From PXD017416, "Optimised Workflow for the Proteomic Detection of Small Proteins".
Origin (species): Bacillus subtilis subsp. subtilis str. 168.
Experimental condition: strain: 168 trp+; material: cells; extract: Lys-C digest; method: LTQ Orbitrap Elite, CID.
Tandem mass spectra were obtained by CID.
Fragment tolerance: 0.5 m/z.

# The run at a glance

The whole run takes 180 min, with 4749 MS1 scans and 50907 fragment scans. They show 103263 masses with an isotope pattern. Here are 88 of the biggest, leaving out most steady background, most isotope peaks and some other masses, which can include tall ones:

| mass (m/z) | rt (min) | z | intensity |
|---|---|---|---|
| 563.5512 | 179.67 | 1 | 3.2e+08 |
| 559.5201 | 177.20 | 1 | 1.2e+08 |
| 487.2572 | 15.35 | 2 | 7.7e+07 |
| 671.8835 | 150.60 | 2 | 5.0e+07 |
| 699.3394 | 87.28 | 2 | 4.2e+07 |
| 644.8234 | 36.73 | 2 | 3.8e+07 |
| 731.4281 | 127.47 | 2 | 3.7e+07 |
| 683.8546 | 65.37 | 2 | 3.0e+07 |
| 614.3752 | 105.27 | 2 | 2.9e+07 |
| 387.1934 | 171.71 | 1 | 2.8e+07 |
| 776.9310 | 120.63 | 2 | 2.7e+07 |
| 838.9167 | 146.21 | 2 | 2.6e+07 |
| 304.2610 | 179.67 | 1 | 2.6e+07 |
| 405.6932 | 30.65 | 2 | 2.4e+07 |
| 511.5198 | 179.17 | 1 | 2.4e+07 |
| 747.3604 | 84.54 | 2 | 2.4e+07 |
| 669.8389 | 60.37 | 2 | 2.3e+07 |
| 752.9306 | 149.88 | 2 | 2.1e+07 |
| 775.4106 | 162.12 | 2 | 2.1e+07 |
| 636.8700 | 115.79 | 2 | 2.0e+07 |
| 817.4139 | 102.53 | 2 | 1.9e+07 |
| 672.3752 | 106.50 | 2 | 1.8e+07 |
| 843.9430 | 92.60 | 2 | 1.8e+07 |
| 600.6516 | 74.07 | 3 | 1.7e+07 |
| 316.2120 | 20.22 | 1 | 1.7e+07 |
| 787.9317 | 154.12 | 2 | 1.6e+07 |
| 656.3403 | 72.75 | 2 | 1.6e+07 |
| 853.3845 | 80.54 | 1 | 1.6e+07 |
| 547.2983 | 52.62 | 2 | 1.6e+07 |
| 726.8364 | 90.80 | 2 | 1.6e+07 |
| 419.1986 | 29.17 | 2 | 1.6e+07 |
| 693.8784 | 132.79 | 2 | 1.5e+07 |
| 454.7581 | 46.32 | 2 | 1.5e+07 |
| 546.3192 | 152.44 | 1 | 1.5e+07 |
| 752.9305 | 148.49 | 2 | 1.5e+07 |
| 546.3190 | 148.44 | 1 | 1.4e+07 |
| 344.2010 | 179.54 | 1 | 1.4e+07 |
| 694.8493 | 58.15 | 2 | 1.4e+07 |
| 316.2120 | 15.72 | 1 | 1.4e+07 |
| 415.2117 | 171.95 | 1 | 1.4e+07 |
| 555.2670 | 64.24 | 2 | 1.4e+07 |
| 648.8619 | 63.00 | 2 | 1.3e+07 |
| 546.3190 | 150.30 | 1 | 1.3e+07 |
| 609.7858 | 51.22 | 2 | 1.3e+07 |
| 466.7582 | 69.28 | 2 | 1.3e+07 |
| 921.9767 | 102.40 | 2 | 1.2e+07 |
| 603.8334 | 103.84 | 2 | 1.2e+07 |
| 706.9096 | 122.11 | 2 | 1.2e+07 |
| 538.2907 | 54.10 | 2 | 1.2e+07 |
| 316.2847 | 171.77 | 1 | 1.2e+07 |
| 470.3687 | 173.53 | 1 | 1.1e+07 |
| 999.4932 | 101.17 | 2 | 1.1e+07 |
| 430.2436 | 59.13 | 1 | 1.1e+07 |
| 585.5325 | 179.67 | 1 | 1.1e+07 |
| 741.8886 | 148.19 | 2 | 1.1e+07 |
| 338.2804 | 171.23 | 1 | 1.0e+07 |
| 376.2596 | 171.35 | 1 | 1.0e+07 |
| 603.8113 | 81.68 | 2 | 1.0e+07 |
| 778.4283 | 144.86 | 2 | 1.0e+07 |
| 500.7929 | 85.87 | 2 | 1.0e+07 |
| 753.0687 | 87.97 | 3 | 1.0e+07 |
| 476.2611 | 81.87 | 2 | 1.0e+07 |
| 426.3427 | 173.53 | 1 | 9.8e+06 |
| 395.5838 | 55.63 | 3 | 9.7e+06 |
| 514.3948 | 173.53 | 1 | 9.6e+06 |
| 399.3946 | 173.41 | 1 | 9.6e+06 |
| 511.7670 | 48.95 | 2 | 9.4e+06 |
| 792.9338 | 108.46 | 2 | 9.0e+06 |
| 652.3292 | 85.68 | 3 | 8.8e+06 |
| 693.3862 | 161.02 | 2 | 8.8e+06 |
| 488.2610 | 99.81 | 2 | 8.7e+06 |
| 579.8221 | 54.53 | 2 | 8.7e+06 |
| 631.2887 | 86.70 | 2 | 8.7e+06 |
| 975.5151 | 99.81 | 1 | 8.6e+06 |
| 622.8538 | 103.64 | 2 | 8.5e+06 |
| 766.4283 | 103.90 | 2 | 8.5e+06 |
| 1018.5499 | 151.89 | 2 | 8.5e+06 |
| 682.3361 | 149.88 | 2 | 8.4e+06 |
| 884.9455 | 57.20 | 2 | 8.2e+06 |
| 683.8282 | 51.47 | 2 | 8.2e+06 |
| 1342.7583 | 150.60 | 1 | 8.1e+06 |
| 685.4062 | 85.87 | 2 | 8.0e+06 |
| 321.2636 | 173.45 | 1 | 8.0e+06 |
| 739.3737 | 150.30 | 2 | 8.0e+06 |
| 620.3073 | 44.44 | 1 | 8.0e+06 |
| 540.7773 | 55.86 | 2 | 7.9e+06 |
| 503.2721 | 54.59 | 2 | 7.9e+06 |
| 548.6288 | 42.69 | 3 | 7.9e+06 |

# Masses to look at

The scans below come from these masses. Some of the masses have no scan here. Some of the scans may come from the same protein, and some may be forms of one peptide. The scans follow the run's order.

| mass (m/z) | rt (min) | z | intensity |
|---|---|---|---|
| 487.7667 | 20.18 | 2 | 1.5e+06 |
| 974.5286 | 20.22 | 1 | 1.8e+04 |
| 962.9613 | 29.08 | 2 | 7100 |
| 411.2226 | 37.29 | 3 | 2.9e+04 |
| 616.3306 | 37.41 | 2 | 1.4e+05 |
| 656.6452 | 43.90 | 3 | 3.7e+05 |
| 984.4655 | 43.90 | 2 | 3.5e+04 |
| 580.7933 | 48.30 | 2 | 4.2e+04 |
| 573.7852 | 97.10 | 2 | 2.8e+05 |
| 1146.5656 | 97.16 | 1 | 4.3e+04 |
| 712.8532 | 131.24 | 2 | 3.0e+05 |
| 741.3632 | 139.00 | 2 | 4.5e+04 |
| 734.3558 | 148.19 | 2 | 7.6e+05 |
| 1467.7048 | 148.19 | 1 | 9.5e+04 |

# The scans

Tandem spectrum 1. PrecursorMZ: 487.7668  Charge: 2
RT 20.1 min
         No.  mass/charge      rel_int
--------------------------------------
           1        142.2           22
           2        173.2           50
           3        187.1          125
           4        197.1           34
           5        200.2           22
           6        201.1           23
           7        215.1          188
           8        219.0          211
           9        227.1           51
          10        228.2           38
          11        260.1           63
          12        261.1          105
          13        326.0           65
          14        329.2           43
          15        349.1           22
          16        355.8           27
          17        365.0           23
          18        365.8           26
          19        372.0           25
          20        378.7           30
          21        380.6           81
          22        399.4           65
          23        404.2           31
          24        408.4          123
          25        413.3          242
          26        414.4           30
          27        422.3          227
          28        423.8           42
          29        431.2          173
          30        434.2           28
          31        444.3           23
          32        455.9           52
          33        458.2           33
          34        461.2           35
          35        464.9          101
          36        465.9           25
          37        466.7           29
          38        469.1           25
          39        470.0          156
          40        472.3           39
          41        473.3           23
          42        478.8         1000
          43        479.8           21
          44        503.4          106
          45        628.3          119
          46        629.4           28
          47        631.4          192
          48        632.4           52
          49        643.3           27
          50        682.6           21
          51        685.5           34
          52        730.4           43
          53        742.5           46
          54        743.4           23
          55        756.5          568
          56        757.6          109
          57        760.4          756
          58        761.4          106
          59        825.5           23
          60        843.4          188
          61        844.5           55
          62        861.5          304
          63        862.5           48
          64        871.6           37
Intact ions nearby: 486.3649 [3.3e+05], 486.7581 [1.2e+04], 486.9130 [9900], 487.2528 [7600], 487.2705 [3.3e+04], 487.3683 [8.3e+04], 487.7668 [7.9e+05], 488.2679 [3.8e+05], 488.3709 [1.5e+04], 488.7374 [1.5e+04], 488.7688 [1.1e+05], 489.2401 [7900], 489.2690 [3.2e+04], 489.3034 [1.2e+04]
Ions assigned:
  219.0 y2 +SI
  503.4 y5 +RGA
  631.4 y6 +Q
  760.4 y7 +E
  380.6 y7^2+
  861.5 y8 +T
  431.2 y8^2+
  215.1 b2 +IT
  472.3 b4 +EQ
  628.3 b5 +R
  685.5 b6 +G
  756.5 b7 +A
  843.4 b8 +S
  201.1 y2-18
  329.2 y4-18
  197.1 b2-18
  825.5 b8-18
  187.1 a2
  422.3 b8^2+ or y8-18^2+
  478.8 precursor-18^2+
  629.4 b5 isotope
  632.4 y6 isotope
  757.6 b7 isotope
  761.4 y7 isotope
  862.5 y8 isotope
Peptide candidates:
* ITEQRGASI (confident)

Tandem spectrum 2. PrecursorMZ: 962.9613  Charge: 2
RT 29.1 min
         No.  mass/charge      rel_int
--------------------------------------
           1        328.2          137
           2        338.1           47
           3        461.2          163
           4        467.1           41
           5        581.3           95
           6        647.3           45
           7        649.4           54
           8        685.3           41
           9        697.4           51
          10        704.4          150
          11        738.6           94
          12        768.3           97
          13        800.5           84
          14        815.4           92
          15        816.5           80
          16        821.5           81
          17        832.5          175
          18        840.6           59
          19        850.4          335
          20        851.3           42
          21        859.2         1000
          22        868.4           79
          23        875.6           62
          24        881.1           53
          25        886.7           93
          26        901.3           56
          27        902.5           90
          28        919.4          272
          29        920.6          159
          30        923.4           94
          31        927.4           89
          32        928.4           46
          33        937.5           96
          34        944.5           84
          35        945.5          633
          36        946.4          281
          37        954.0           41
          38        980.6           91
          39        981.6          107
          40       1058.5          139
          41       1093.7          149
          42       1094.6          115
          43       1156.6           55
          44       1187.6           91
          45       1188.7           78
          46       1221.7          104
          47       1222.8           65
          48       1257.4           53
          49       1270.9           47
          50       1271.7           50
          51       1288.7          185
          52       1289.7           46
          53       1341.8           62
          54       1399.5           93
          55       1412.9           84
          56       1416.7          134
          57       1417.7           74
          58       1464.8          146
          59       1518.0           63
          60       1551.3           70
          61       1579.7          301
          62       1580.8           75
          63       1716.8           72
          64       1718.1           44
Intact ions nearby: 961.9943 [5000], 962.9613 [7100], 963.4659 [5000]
Ions assigned:
  461.2 y5
  704.4 y7 +NE
  832.5 y8 +Q
  945.5 y9 +I
  1058.5 y10 +L
  1187.6 y11 +E
  1288.7 y12 +T
  1416.7 y13 +Q
  1579.7 y14 +Y
  1716.8 y15 +H
  859.2 y15^2+
  738.6 b6
  980.6 b8 +EL
  1093.7 b9 +I
  1221.7 b10 +Q
  1464.8 b12 +NE
  815.4 y8-17
  1271.7 y12-17
  328.2 b3-18
  850.4 b7-17
  1518.0 b13-18
  954.0 precursor-18^2+
  851.3 b7-17 isotope
  946.4 y9 isotope
  1094.6 b9 isotope
  1188.7 y11 isotope
  1222.8 b10 isotope
  1289.7 y12 isotope
  1417.7 y13 isotope
  1580.8 y14 isotope
Peptide candidates:
* AHHYQTELIQNEAGGEK (confident)

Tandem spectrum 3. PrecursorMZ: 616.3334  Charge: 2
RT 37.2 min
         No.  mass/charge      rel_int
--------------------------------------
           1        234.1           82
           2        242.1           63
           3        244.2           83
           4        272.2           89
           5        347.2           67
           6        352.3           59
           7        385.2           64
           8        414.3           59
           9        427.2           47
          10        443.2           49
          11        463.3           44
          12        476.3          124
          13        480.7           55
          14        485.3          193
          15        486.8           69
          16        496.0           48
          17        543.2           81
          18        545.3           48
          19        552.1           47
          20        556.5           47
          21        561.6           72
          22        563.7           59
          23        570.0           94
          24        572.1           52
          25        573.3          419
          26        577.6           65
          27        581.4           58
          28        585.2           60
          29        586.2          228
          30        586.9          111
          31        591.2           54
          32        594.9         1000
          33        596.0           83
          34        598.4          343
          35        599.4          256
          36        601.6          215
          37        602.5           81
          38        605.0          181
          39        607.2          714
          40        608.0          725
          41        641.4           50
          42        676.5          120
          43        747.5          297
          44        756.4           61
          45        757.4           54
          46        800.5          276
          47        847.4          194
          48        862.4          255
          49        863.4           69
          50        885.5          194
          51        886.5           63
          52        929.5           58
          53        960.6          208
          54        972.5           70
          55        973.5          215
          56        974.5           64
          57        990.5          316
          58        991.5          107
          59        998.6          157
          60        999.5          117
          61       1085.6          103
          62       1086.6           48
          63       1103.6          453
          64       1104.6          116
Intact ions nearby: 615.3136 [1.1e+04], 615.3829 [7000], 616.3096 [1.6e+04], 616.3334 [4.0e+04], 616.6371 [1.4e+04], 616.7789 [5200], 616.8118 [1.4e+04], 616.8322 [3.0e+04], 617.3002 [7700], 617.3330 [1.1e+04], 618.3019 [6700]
Ions assigned:
  234.1 y2 +SK
  347.2 y3 +L
  476.3 y4 +E
  676.5 y6 +AE
  747.5 y7 +A
  862.4 y8 +D
  990.5 y9 +Q
  1103.6 y10 +L
  242.1 b2 +KL
  485.3 b4 +QD
  756.4 b7 +AAE
  885.5 b8 +E
  998.6 b9 +L
  1085.6 b10 +S
  972.5 y9-18
  973.5 y9-17
  352.3 b3-18
  607.2 precursor-18^2+
  863.4 y8 isotope
  886.5 b8 isotope
  974.5 y9-17 isotope
  991.5 y9 isotope
  999.5 b9 isotope
  1104.6 y10 isotope
Peptide candidates:
* KLQDAAEELSK (probable)

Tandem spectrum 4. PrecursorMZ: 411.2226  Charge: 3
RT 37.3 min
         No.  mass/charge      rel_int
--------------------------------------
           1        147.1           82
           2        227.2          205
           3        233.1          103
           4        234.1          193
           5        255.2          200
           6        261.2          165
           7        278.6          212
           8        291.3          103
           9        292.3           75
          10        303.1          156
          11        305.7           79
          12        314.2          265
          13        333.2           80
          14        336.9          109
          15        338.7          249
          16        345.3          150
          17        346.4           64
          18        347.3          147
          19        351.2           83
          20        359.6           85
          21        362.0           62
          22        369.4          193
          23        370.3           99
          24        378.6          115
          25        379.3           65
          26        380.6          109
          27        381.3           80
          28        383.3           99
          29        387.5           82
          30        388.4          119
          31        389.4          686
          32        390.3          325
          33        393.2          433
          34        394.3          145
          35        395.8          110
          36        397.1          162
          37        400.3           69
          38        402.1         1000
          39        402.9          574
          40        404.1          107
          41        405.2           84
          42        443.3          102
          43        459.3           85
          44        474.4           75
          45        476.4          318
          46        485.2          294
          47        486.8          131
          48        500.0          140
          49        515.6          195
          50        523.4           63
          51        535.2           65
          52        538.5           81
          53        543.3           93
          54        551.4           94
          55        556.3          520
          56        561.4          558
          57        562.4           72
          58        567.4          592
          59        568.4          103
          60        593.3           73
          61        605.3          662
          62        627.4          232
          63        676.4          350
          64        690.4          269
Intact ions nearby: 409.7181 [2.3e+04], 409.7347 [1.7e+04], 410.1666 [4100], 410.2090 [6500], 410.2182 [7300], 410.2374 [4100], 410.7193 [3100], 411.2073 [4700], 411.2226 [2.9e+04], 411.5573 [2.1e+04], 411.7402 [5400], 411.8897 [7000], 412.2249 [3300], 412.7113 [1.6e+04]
The same neutral mass as scan 3, at another charge and at about the same time. The peaks in common include that scan's b4, y2, y3, y4 and y6.
Ions assigned:
  147.1 y1 +K
  234.1 y2 +S
  347.3 y3 +L
  476.4 y4 +E
  605.3 y5 +E
  303.1 y5^2+
  676.4 y6 +A
  338.7 y6^2+
  485.2 b4
  556.3 b5 +A
  278.6 b5^2+
  627.4 b6 +A
  314.2 b6^2+
  443.3 b8^2+ +EE
  500.0 b9^2+ +L
  543.3 b10^2+ or y10-18^2+
Peptide candidates:
* KLQDAAEELSK (confident)

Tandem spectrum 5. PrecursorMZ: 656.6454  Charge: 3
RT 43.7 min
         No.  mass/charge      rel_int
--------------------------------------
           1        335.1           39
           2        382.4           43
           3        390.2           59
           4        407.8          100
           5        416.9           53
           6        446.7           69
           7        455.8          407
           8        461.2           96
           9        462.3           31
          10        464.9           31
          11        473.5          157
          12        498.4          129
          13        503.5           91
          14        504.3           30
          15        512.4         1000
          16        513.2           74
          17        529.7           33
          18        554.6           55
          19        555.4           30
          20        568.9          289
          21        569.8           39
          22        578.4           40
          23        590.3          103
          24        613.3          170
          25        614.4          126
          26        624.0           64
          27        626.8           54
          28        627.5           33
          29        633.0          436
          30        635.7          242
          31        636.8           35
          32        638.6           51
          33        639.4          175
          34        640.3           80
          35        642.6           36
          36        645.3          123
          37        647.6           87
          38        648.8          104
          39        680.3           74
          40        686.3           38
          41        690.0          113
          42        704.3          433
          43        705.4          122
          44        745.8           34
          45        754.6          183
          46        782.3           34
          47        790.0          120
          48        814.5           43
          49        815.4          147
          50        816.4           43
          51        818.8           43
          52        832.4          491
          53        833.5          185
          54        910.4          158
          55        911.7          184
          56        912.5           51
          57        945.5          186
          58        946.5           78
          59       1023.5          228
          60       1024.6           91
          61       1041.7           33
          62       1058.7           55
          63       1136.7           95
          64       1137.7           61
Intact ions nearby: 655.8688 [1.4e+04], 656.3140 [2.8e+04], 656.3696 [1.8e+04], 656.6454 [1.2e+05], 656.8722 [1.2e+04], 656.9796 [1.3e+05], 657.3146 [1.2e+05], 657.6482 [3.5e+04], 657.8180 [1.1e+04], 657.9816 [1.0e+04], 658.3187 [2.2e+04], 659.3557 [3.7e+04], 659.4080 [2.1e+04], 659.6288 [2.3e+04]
Ions assigned:
  390.2 y4
  461.2 y5 +A
  590.3 y6 +E
  704.3 y7 +N
  832.4 y8 +Q
  416.9 y8^2+
  945.5 y9 +I
  473.5 y9^2+
  1058.7 y10 +L
  680.3 b5
  910.4 b7 +TE
  455.8 b7^2+
  1023.5 b8 +L
  512.4 b8^2+
  1136.7 b9 +I
  568.9 b9^2+
  633.0 b10^2+ +Q
  690.0 b11^2+ +N
  754.6 b12^2+ +E
  790.0 b13^2+ +A
  911.7 b16^2+ +GGE
  686.3 y7-18
  815.4 y8-17
  407.8 y8-18^2+
  503.5 b8-18^2+ or b12^3+
  462.3 y5 isotope
  705.4 y7 isotope
  816.4 y8-17 isotope
  833.5 y8 isotope
  946.5 y9 isotope
  1024.6 b8 isotope
  1137.7 b9 isotope
Peptide candidates:
* (carb)-AHHYQTELIQNEAGGEK (possible)

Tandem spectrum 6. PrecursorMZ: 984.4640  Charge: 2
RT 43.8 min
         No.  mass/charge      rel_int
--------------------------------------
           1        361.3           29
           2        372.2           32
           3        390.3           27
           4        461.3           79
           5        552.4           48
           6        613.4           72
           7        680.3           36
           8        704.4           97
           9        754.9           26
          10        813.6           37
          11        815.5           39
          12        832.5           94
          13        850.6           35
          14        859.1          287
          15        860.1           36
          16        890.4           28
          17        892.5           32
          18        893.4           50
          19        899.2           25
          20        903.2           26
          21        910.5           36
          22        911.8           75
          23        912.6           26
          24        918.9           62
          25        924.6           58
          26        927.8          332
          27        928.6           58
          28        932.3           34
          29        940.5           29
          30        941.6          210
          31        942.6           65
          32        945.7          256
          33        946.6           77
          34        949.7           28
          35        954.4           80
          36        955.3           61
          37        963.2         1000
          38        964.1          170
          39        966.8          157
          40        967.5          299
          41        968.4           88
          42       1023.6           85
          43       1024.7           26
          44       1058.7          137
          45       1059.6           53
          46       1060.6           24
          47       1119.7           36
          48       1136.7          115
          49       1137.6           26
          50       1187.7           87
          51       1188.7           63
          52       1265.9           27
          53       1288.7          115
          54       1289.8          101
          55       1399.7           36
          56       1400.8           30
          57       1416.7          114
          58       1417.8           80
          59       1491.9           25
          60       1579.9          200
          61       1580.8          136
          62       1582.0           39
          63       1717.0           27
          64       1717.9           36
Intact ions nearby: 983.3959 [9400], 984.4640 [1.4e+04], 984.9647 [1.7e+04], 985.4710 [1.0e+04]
Compared with scan 2, the neutral mass is about 43.01 Da heavier. The peaks in common include scan 2's y9, y10, y11, y12, y13, y14, y15 and y15^2+. Moved by the same mass: scan 2's b8 to 1023.6, b9 to 1136.7.
Ions assigned:
  390.3 y4
  461.3 y5 +A
  704.4 y7 +NE
  832.5 y8 +Q
  945.7 y9 +I
  1058.7 y10 +L
  1187.7 y11 +E
  1288.7 y12 +T
  1416.7 y13 +Q
  1579.9 y14 +Y
  1717.0 y15 +H
  859.1 y15^2+
  927.8 y16^2+ +H
  552.4 b4
  680.3 b5 +Q
  910.5 b7 +TE
  1023.6 b8 +L
  1136.7 b9 +I
  815.5 y8-17
  1399.7 y13-17
  892.5 b7-18
  893.4 b7-17
  1119.7 b9-17
  361.3 a3
  946.6 y9 isotope
  1024.7 b8 isotope
  1059.6 y10 isotope
  1137.6 b9 isotope
  1188.7 y11 isotope
  1289.8 y12 isotope
  1400.8 y13-17 isotope
  1417.8 y13 isotope
  1580.8 y14 isotope
  1717.9 y15 isotope
Peptide candidates:
* (carb)-AHHYQTELIQNEAGGEK (likely)

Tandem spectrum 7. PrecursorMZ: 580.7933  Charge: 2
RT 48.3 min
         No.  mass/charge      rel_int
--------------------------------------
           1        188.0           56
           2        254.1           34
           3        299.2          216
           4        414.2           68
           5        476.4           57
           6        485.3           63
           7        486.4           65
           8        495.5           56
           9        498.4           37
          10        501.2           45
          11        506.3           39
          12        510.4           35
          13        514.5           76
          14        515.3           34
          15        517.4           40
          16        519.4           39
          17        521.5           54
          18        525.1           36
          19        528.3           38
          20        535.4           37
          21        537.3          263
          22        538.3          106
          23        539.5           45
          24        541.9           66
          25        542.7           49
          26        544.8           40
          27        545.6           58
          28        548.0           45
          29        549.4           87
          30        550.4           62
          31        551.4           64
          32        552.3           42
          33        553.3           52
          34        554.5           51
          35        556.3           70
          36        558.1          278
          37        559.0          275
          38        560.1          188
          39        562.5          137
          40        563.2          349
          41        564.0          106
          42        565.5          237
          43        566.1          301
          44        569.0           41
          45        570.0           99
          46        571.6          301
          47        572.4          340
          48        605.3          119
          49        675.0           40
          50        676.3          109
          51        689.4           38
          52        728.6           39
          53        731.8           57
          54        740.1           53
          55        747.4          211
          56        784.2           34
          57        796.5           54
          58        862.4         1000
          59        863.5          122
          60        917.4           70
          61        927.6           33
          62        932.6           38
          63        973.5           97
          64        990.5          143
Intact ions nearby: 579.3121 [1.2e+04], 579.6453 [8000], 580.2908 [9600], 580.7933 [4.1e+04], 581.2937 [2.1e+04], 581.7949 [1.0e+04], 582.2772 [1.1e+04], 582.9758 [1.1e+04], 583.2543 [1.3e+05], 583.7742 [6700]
Against scan 4, the neutral mass is about 71.07 Da lighter. The peaks in common include scan 4's y4, y5 and y6. Moved by the same mass: scan 4's b4 to 414.2 (b3 here), b5 to 485.3 (b4 here), b6 to 556.3 (b5 here).
Ions assigned:
  476.4 y4
  605.3 y5 +E
  676.3 y6 +A
  747.4 y7 +A
  862.4 y8 +D
  990.5 y9 +Q
  299.2 b2 +(cam)-LQ
  414.2 b3 +D
  485.3 b4 +A
  556.3 b5 +A
  973.5 y9-17
  528.3 a5
  571.6 precursor-18^2+
  863.5 y8 isotope
Peptide candidates:
* (cam)-LQDAAEELSK (likely)

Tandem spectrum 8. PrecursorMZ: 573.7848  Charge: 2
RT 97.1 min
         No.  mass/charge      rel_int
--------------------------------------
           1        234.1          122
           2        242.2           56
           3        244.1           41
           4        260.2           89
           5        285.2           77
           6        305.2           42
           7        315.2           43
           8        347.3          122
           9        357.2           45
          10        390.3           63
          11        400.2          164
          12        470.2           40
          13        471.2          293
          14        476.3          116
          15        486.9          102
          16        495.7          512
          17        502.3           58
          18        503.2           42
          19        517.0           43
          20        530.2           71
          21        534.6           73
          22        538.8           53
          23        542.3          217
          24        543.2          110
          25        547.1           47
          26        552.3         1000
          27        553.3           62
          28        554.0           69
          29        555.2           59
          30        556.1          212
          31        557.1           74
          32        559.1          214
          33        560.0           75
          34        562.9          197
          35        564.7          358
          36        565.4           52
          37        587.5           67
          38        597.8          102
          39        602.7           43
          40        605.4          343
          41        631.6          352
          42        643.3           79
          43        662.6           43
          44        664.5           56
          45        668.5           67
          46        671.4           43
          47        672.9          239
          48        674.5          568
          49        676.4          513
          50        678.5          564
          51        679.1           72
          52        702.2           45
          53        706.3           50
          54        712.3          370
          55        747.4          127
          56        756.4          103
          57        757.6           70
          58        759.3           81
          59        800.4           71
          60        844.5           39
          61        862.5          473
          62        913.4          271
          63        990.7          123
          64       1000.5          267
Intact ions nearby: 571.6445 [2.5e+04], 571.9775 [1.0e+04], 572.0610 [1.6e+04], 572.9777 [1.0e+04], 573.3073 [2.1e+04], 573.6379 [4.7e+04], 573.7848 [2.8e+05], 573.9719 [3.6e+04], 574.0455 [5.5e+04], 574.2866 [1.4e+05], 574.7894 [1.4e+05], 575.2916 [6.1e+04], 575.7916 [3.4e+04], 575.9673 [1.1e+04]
Relative to scan 4, the neutral mass is about 85.09 Da lighter. Shared peaks include scan 4's y2, y3, y4, y5 and y6. Moved by the same mass: scan 4's b4 to 400.2 (b3 here), b5 to 471.2 (b4 here), b6 to 542.3 (b5 here).
Ions assigned:
  234.1 y2 +SK
  347.3 y3 +L
  476.3 y4 +E
  605.4 y5 +E
  676.4 y6 +A
  747.4 y7 +A
  862.5 y8 +D
  990.7 y9 +Q
  495.7 y9^2+
  285.2 b2 +(carb)-LQ
  400.2 b3 +D
  471.2 b4 +A
  542.3 b5 +A
  671.4 b6 +E
  800.4 b7 +E
  913.4 b8 +L
  1000.5 b9 +S
  844.5 y8-18
  486.9 y9-18^2+
  643.3 a6
  564.7 precursor-18^2+
Peptide candidates:
* (carb)-LQDAAEELSK (probable)

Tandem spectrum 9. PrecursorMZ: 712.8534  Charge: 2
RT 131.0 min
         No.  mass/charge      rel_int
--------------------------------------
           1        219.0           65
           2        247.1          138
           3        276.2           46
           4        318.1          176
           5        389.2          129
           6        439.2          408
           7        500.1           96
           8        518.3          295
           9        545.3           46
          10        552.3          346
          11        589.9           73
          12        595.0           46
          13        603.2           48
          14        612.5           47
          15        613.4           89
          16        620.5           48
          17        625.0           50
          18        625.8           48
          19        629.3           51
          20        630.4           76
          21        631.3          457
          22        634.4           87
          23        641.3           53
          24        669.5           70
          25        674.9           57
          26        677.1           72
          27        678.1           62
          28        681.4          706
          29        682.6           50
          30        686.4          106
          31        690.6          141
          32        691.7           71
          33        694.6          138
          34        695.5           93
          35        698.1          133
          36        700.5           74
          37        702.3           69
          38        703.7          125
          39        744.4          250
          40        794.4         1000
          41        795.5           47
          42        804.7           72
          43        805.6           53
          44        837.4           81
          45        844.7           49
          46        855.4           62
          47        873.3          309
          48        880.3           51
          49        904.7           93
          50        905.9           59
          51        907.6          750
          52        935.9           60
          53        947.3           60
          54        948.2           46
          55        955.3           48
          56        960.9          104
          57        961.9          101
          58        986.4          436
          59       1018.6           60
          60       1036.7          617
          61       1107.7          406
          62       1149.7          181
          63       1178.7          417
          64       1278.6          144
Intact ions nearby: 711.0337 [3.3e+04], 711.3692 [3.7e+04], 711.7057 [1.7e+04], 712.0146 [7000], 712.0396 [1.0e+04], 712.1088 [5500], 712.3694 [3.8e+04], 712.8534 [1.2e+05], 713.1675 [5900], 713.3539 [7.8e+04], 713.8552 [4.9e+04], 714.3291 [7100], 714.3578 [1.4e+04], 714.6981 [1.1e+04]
Ions assigned:
  276.2 y2 +EK
  439.2 y3 +Y
  552.3 y4 +L
  681.4 y5 +E
  794.4 y6 +I
  907.6 y7 +I
  1036.7 y8 +E
  1107.7 y9 +A
  1178.7 y10 +A
  589.9 y10^2+
  247.1 b2 +DM
  318.1 b3 +A
  389.2 b4 +A
  518.3 b5 +E
  631.3 b6 +I
  744.4 b7 +I
  873.3 b8 +E
  986.4 b9 +L
  1149.7 b10 +Y
  1278.6 b11 +E
  1018.6 y8-18
  500.1 b5-18
  613.4 b6-18
  855.4 b8-18
  219.0 a2
  703.7 precursor-18^2+
  795.5 y6 isotope
Peptide candidates:
* DMAAEIIELYEK (confident)

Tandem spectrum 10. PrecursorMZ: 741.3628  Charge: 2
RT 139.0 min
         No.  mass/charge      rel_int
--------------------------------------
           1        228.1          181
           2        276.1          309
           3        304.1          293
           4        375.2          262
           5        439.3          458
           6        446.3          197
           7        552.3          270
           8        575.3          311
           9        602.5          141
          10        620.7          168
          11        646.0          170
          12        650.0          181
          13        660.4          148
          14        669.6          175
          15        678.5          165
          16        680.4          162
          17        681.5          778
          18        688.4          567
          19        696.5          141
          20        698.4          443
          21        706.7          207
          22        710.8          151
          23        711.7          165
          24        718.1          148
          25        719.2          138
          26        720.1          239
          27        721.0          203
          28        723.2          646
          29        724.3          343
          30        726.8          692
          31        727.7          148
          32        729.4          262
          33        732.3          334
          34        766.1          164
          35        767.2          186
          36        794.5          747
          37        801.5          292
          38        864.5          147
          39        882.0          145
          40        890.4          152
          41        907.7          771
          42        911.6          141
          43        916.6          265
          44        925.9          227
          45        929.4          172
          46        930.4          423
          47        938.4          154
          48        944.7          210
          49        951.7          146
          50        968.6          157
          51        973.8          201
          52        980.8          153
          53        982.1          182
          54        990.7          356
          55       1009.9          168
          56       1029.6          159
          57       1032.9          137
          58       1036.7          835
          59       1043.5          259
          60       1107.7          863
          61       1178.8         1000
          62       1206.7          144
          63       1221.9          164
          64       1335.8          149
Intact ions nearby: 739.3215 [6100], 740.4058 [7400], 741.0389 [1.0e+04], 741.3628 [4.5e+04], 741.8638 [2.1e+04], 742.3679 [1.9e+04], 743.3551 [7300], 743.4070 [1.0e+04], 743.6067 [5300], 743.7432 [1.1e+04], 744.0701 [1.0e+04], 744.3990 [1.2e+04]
Compared with scan 9, the neutral mass is about 57.02 Da heavier. Recurring here: scan 9's y3, y4, y5, y6, y7, y8, y9 and y10. Shifted by that mass: scan 9's b2 to 304.1, b3 to 375.2, b4 to 446.3, b5 to 575.3, b6 to 688.4.
Ions assigned:
  439.3 y3 +YEK
  552.3 y4 +L
  681.5 y5 +E
  794.5 y6 +I
  907.7 y7 +I
  1036.7 y8 +E
  1107.7 y9 +A
  1178.8 y10 +A
  304.1 b2 +(cam)-DM
  375.2 b3 +A
  446.3 b4 +A
  575.3 b5 +E
  688.4 b6 +I
  801.5 b7 +I
  930.4 b8 +E
  1043.5 b9 +L
  1206.7 b10 +Y
  1335.8 b11 +E
  276.1 y2 or a2
  732.3 precursor-18^2+
Peptide candidates:
* (cam)-DMAAEIIELYEK (likely)

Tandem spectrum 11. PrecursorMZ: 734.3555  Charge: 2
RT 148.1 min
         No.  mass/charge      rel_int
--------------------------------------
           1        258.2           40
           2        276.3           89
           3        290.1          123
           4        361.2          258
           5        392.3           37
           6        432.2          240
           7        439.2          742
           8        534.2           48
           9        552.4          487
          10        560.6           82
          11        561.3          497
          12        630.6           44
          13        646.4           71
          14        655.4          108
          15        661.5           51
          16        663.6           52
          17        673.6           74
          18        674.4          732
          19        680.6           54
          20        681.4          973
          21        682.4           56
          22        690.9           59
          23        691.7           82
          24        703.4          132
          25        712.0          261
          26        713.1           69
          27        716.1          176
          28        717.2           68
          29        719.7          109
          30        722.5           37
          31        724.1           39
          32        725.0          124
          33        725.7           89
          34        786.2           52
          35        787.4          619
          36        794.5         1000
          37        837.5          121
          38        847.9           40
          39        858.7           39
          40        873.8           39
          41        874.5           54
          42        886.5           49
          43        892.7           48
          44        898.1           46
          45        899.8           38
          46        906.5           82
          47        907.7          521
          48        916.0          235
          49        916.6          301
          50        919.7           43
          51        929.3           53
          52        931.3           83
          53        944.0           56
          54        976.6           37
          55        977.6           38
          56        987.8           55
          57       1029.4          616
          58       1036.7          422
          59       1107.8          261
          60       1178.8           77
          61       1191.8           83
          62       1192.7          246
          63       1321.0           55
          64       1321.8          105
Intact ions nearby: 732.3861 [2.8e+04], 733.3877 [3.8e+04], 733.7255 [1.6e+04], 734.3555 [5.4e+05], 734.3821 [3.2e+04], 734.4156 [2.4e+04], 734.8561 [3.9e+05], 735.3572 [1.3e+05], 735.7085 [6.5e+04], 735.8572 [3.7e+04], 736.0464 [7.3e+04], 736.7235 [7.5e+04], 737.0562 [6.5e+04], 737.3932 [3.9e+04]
Against scan 9, the neutral mass is about 43.00 Da heavier. Shared peaks include scan 9's y3, y4, y5, y6, y7, y8, y9 and y10. Shifted by that mass: scan 9's b2 to 290.1, b3 to 361.2, b4 to 432.2, b5 to 561.3, b6 to 674.4.
Ions assigned:
  276.3 y2 +EK
  439.2 y3 +Y
  552.4 y4 +L
  681.4 y5 +E
  794.5 y6 +I
  907.7 y7 +I
  1036.7 y8 +E
  1107.8 y9 +A
  1178.8 y10 +A
  655.4 y11^2+ +M
  290.1 b2 +(carb)-DM
  361.2 b3 +A
  432.2 b4 +A
  561.3 b5 +E
  674.4 b6 +I
  787.4 b7 +I
  916.6 b8 +E
  1029.4 b9 +L
  1192.7 b10 +Y
  1321.8 b11 +E
  258.2 y2-18
  534.2 y4-18
  725.7 precursor-18^2+
  682.4 y5 isotope
Peptide candidates:
* (carb)-DMAAEIIELYEK (probable)

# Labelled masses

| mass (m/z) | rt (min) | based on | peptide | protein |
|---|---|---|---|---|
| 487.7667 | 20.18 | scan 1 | ITEQRGASI | licA |
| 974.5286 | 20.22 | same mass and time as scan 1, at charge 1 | ITEQRGASI | licA |
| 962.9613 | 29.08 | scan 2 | AHHYQTELIQNEAGGEK | licA |
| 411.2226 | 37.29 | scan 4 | KLQDAAEELSK | licA |
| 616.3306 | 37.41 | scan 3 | KLQDAAEELSK | licA |
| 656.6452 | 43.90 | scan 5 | (carb)-AHHYQTELIQNEAGGEK (only a guess) | licA, if the peptide is right |
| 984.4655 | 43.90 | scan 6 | (carb)-AHHYQTELIQNEAGGEK (uncertain) | licA, if the peptide is right |
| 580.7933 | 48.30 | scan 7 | (cam)-LQDAAEELSK (uncertain) | licA, if the peptide is right |
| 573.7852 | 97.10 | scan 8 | (carb)-LQDAAEELSK | licA |
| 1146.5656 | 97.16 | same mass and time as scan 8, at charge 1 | (carb)-LQDAAEELSK | licA |
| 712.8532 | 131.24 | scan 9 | DMAAEIIELYEK | licA |
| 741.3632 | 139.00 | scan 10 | (cam)-DMAAEIIELYEK (uncertain) | licA, if the peptide is right |
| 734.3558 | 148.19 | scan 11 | (carb)-DMAAEIIELYEK | licA |
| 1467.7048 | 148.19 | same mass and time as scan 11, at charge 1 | (carb)-DMAAEIIELYEK | licA |

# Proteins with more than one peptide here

- Scans 1, 2, 3, 4, 8, 9 and 11: 5 peptides of Lichenan-specific phosphotransferase enzyme IIA component (licA, P46319). These scans cover residues 41-68 and 90-110 of its 110 residues. Scans 5, 6, 7 and 10 may belong here too.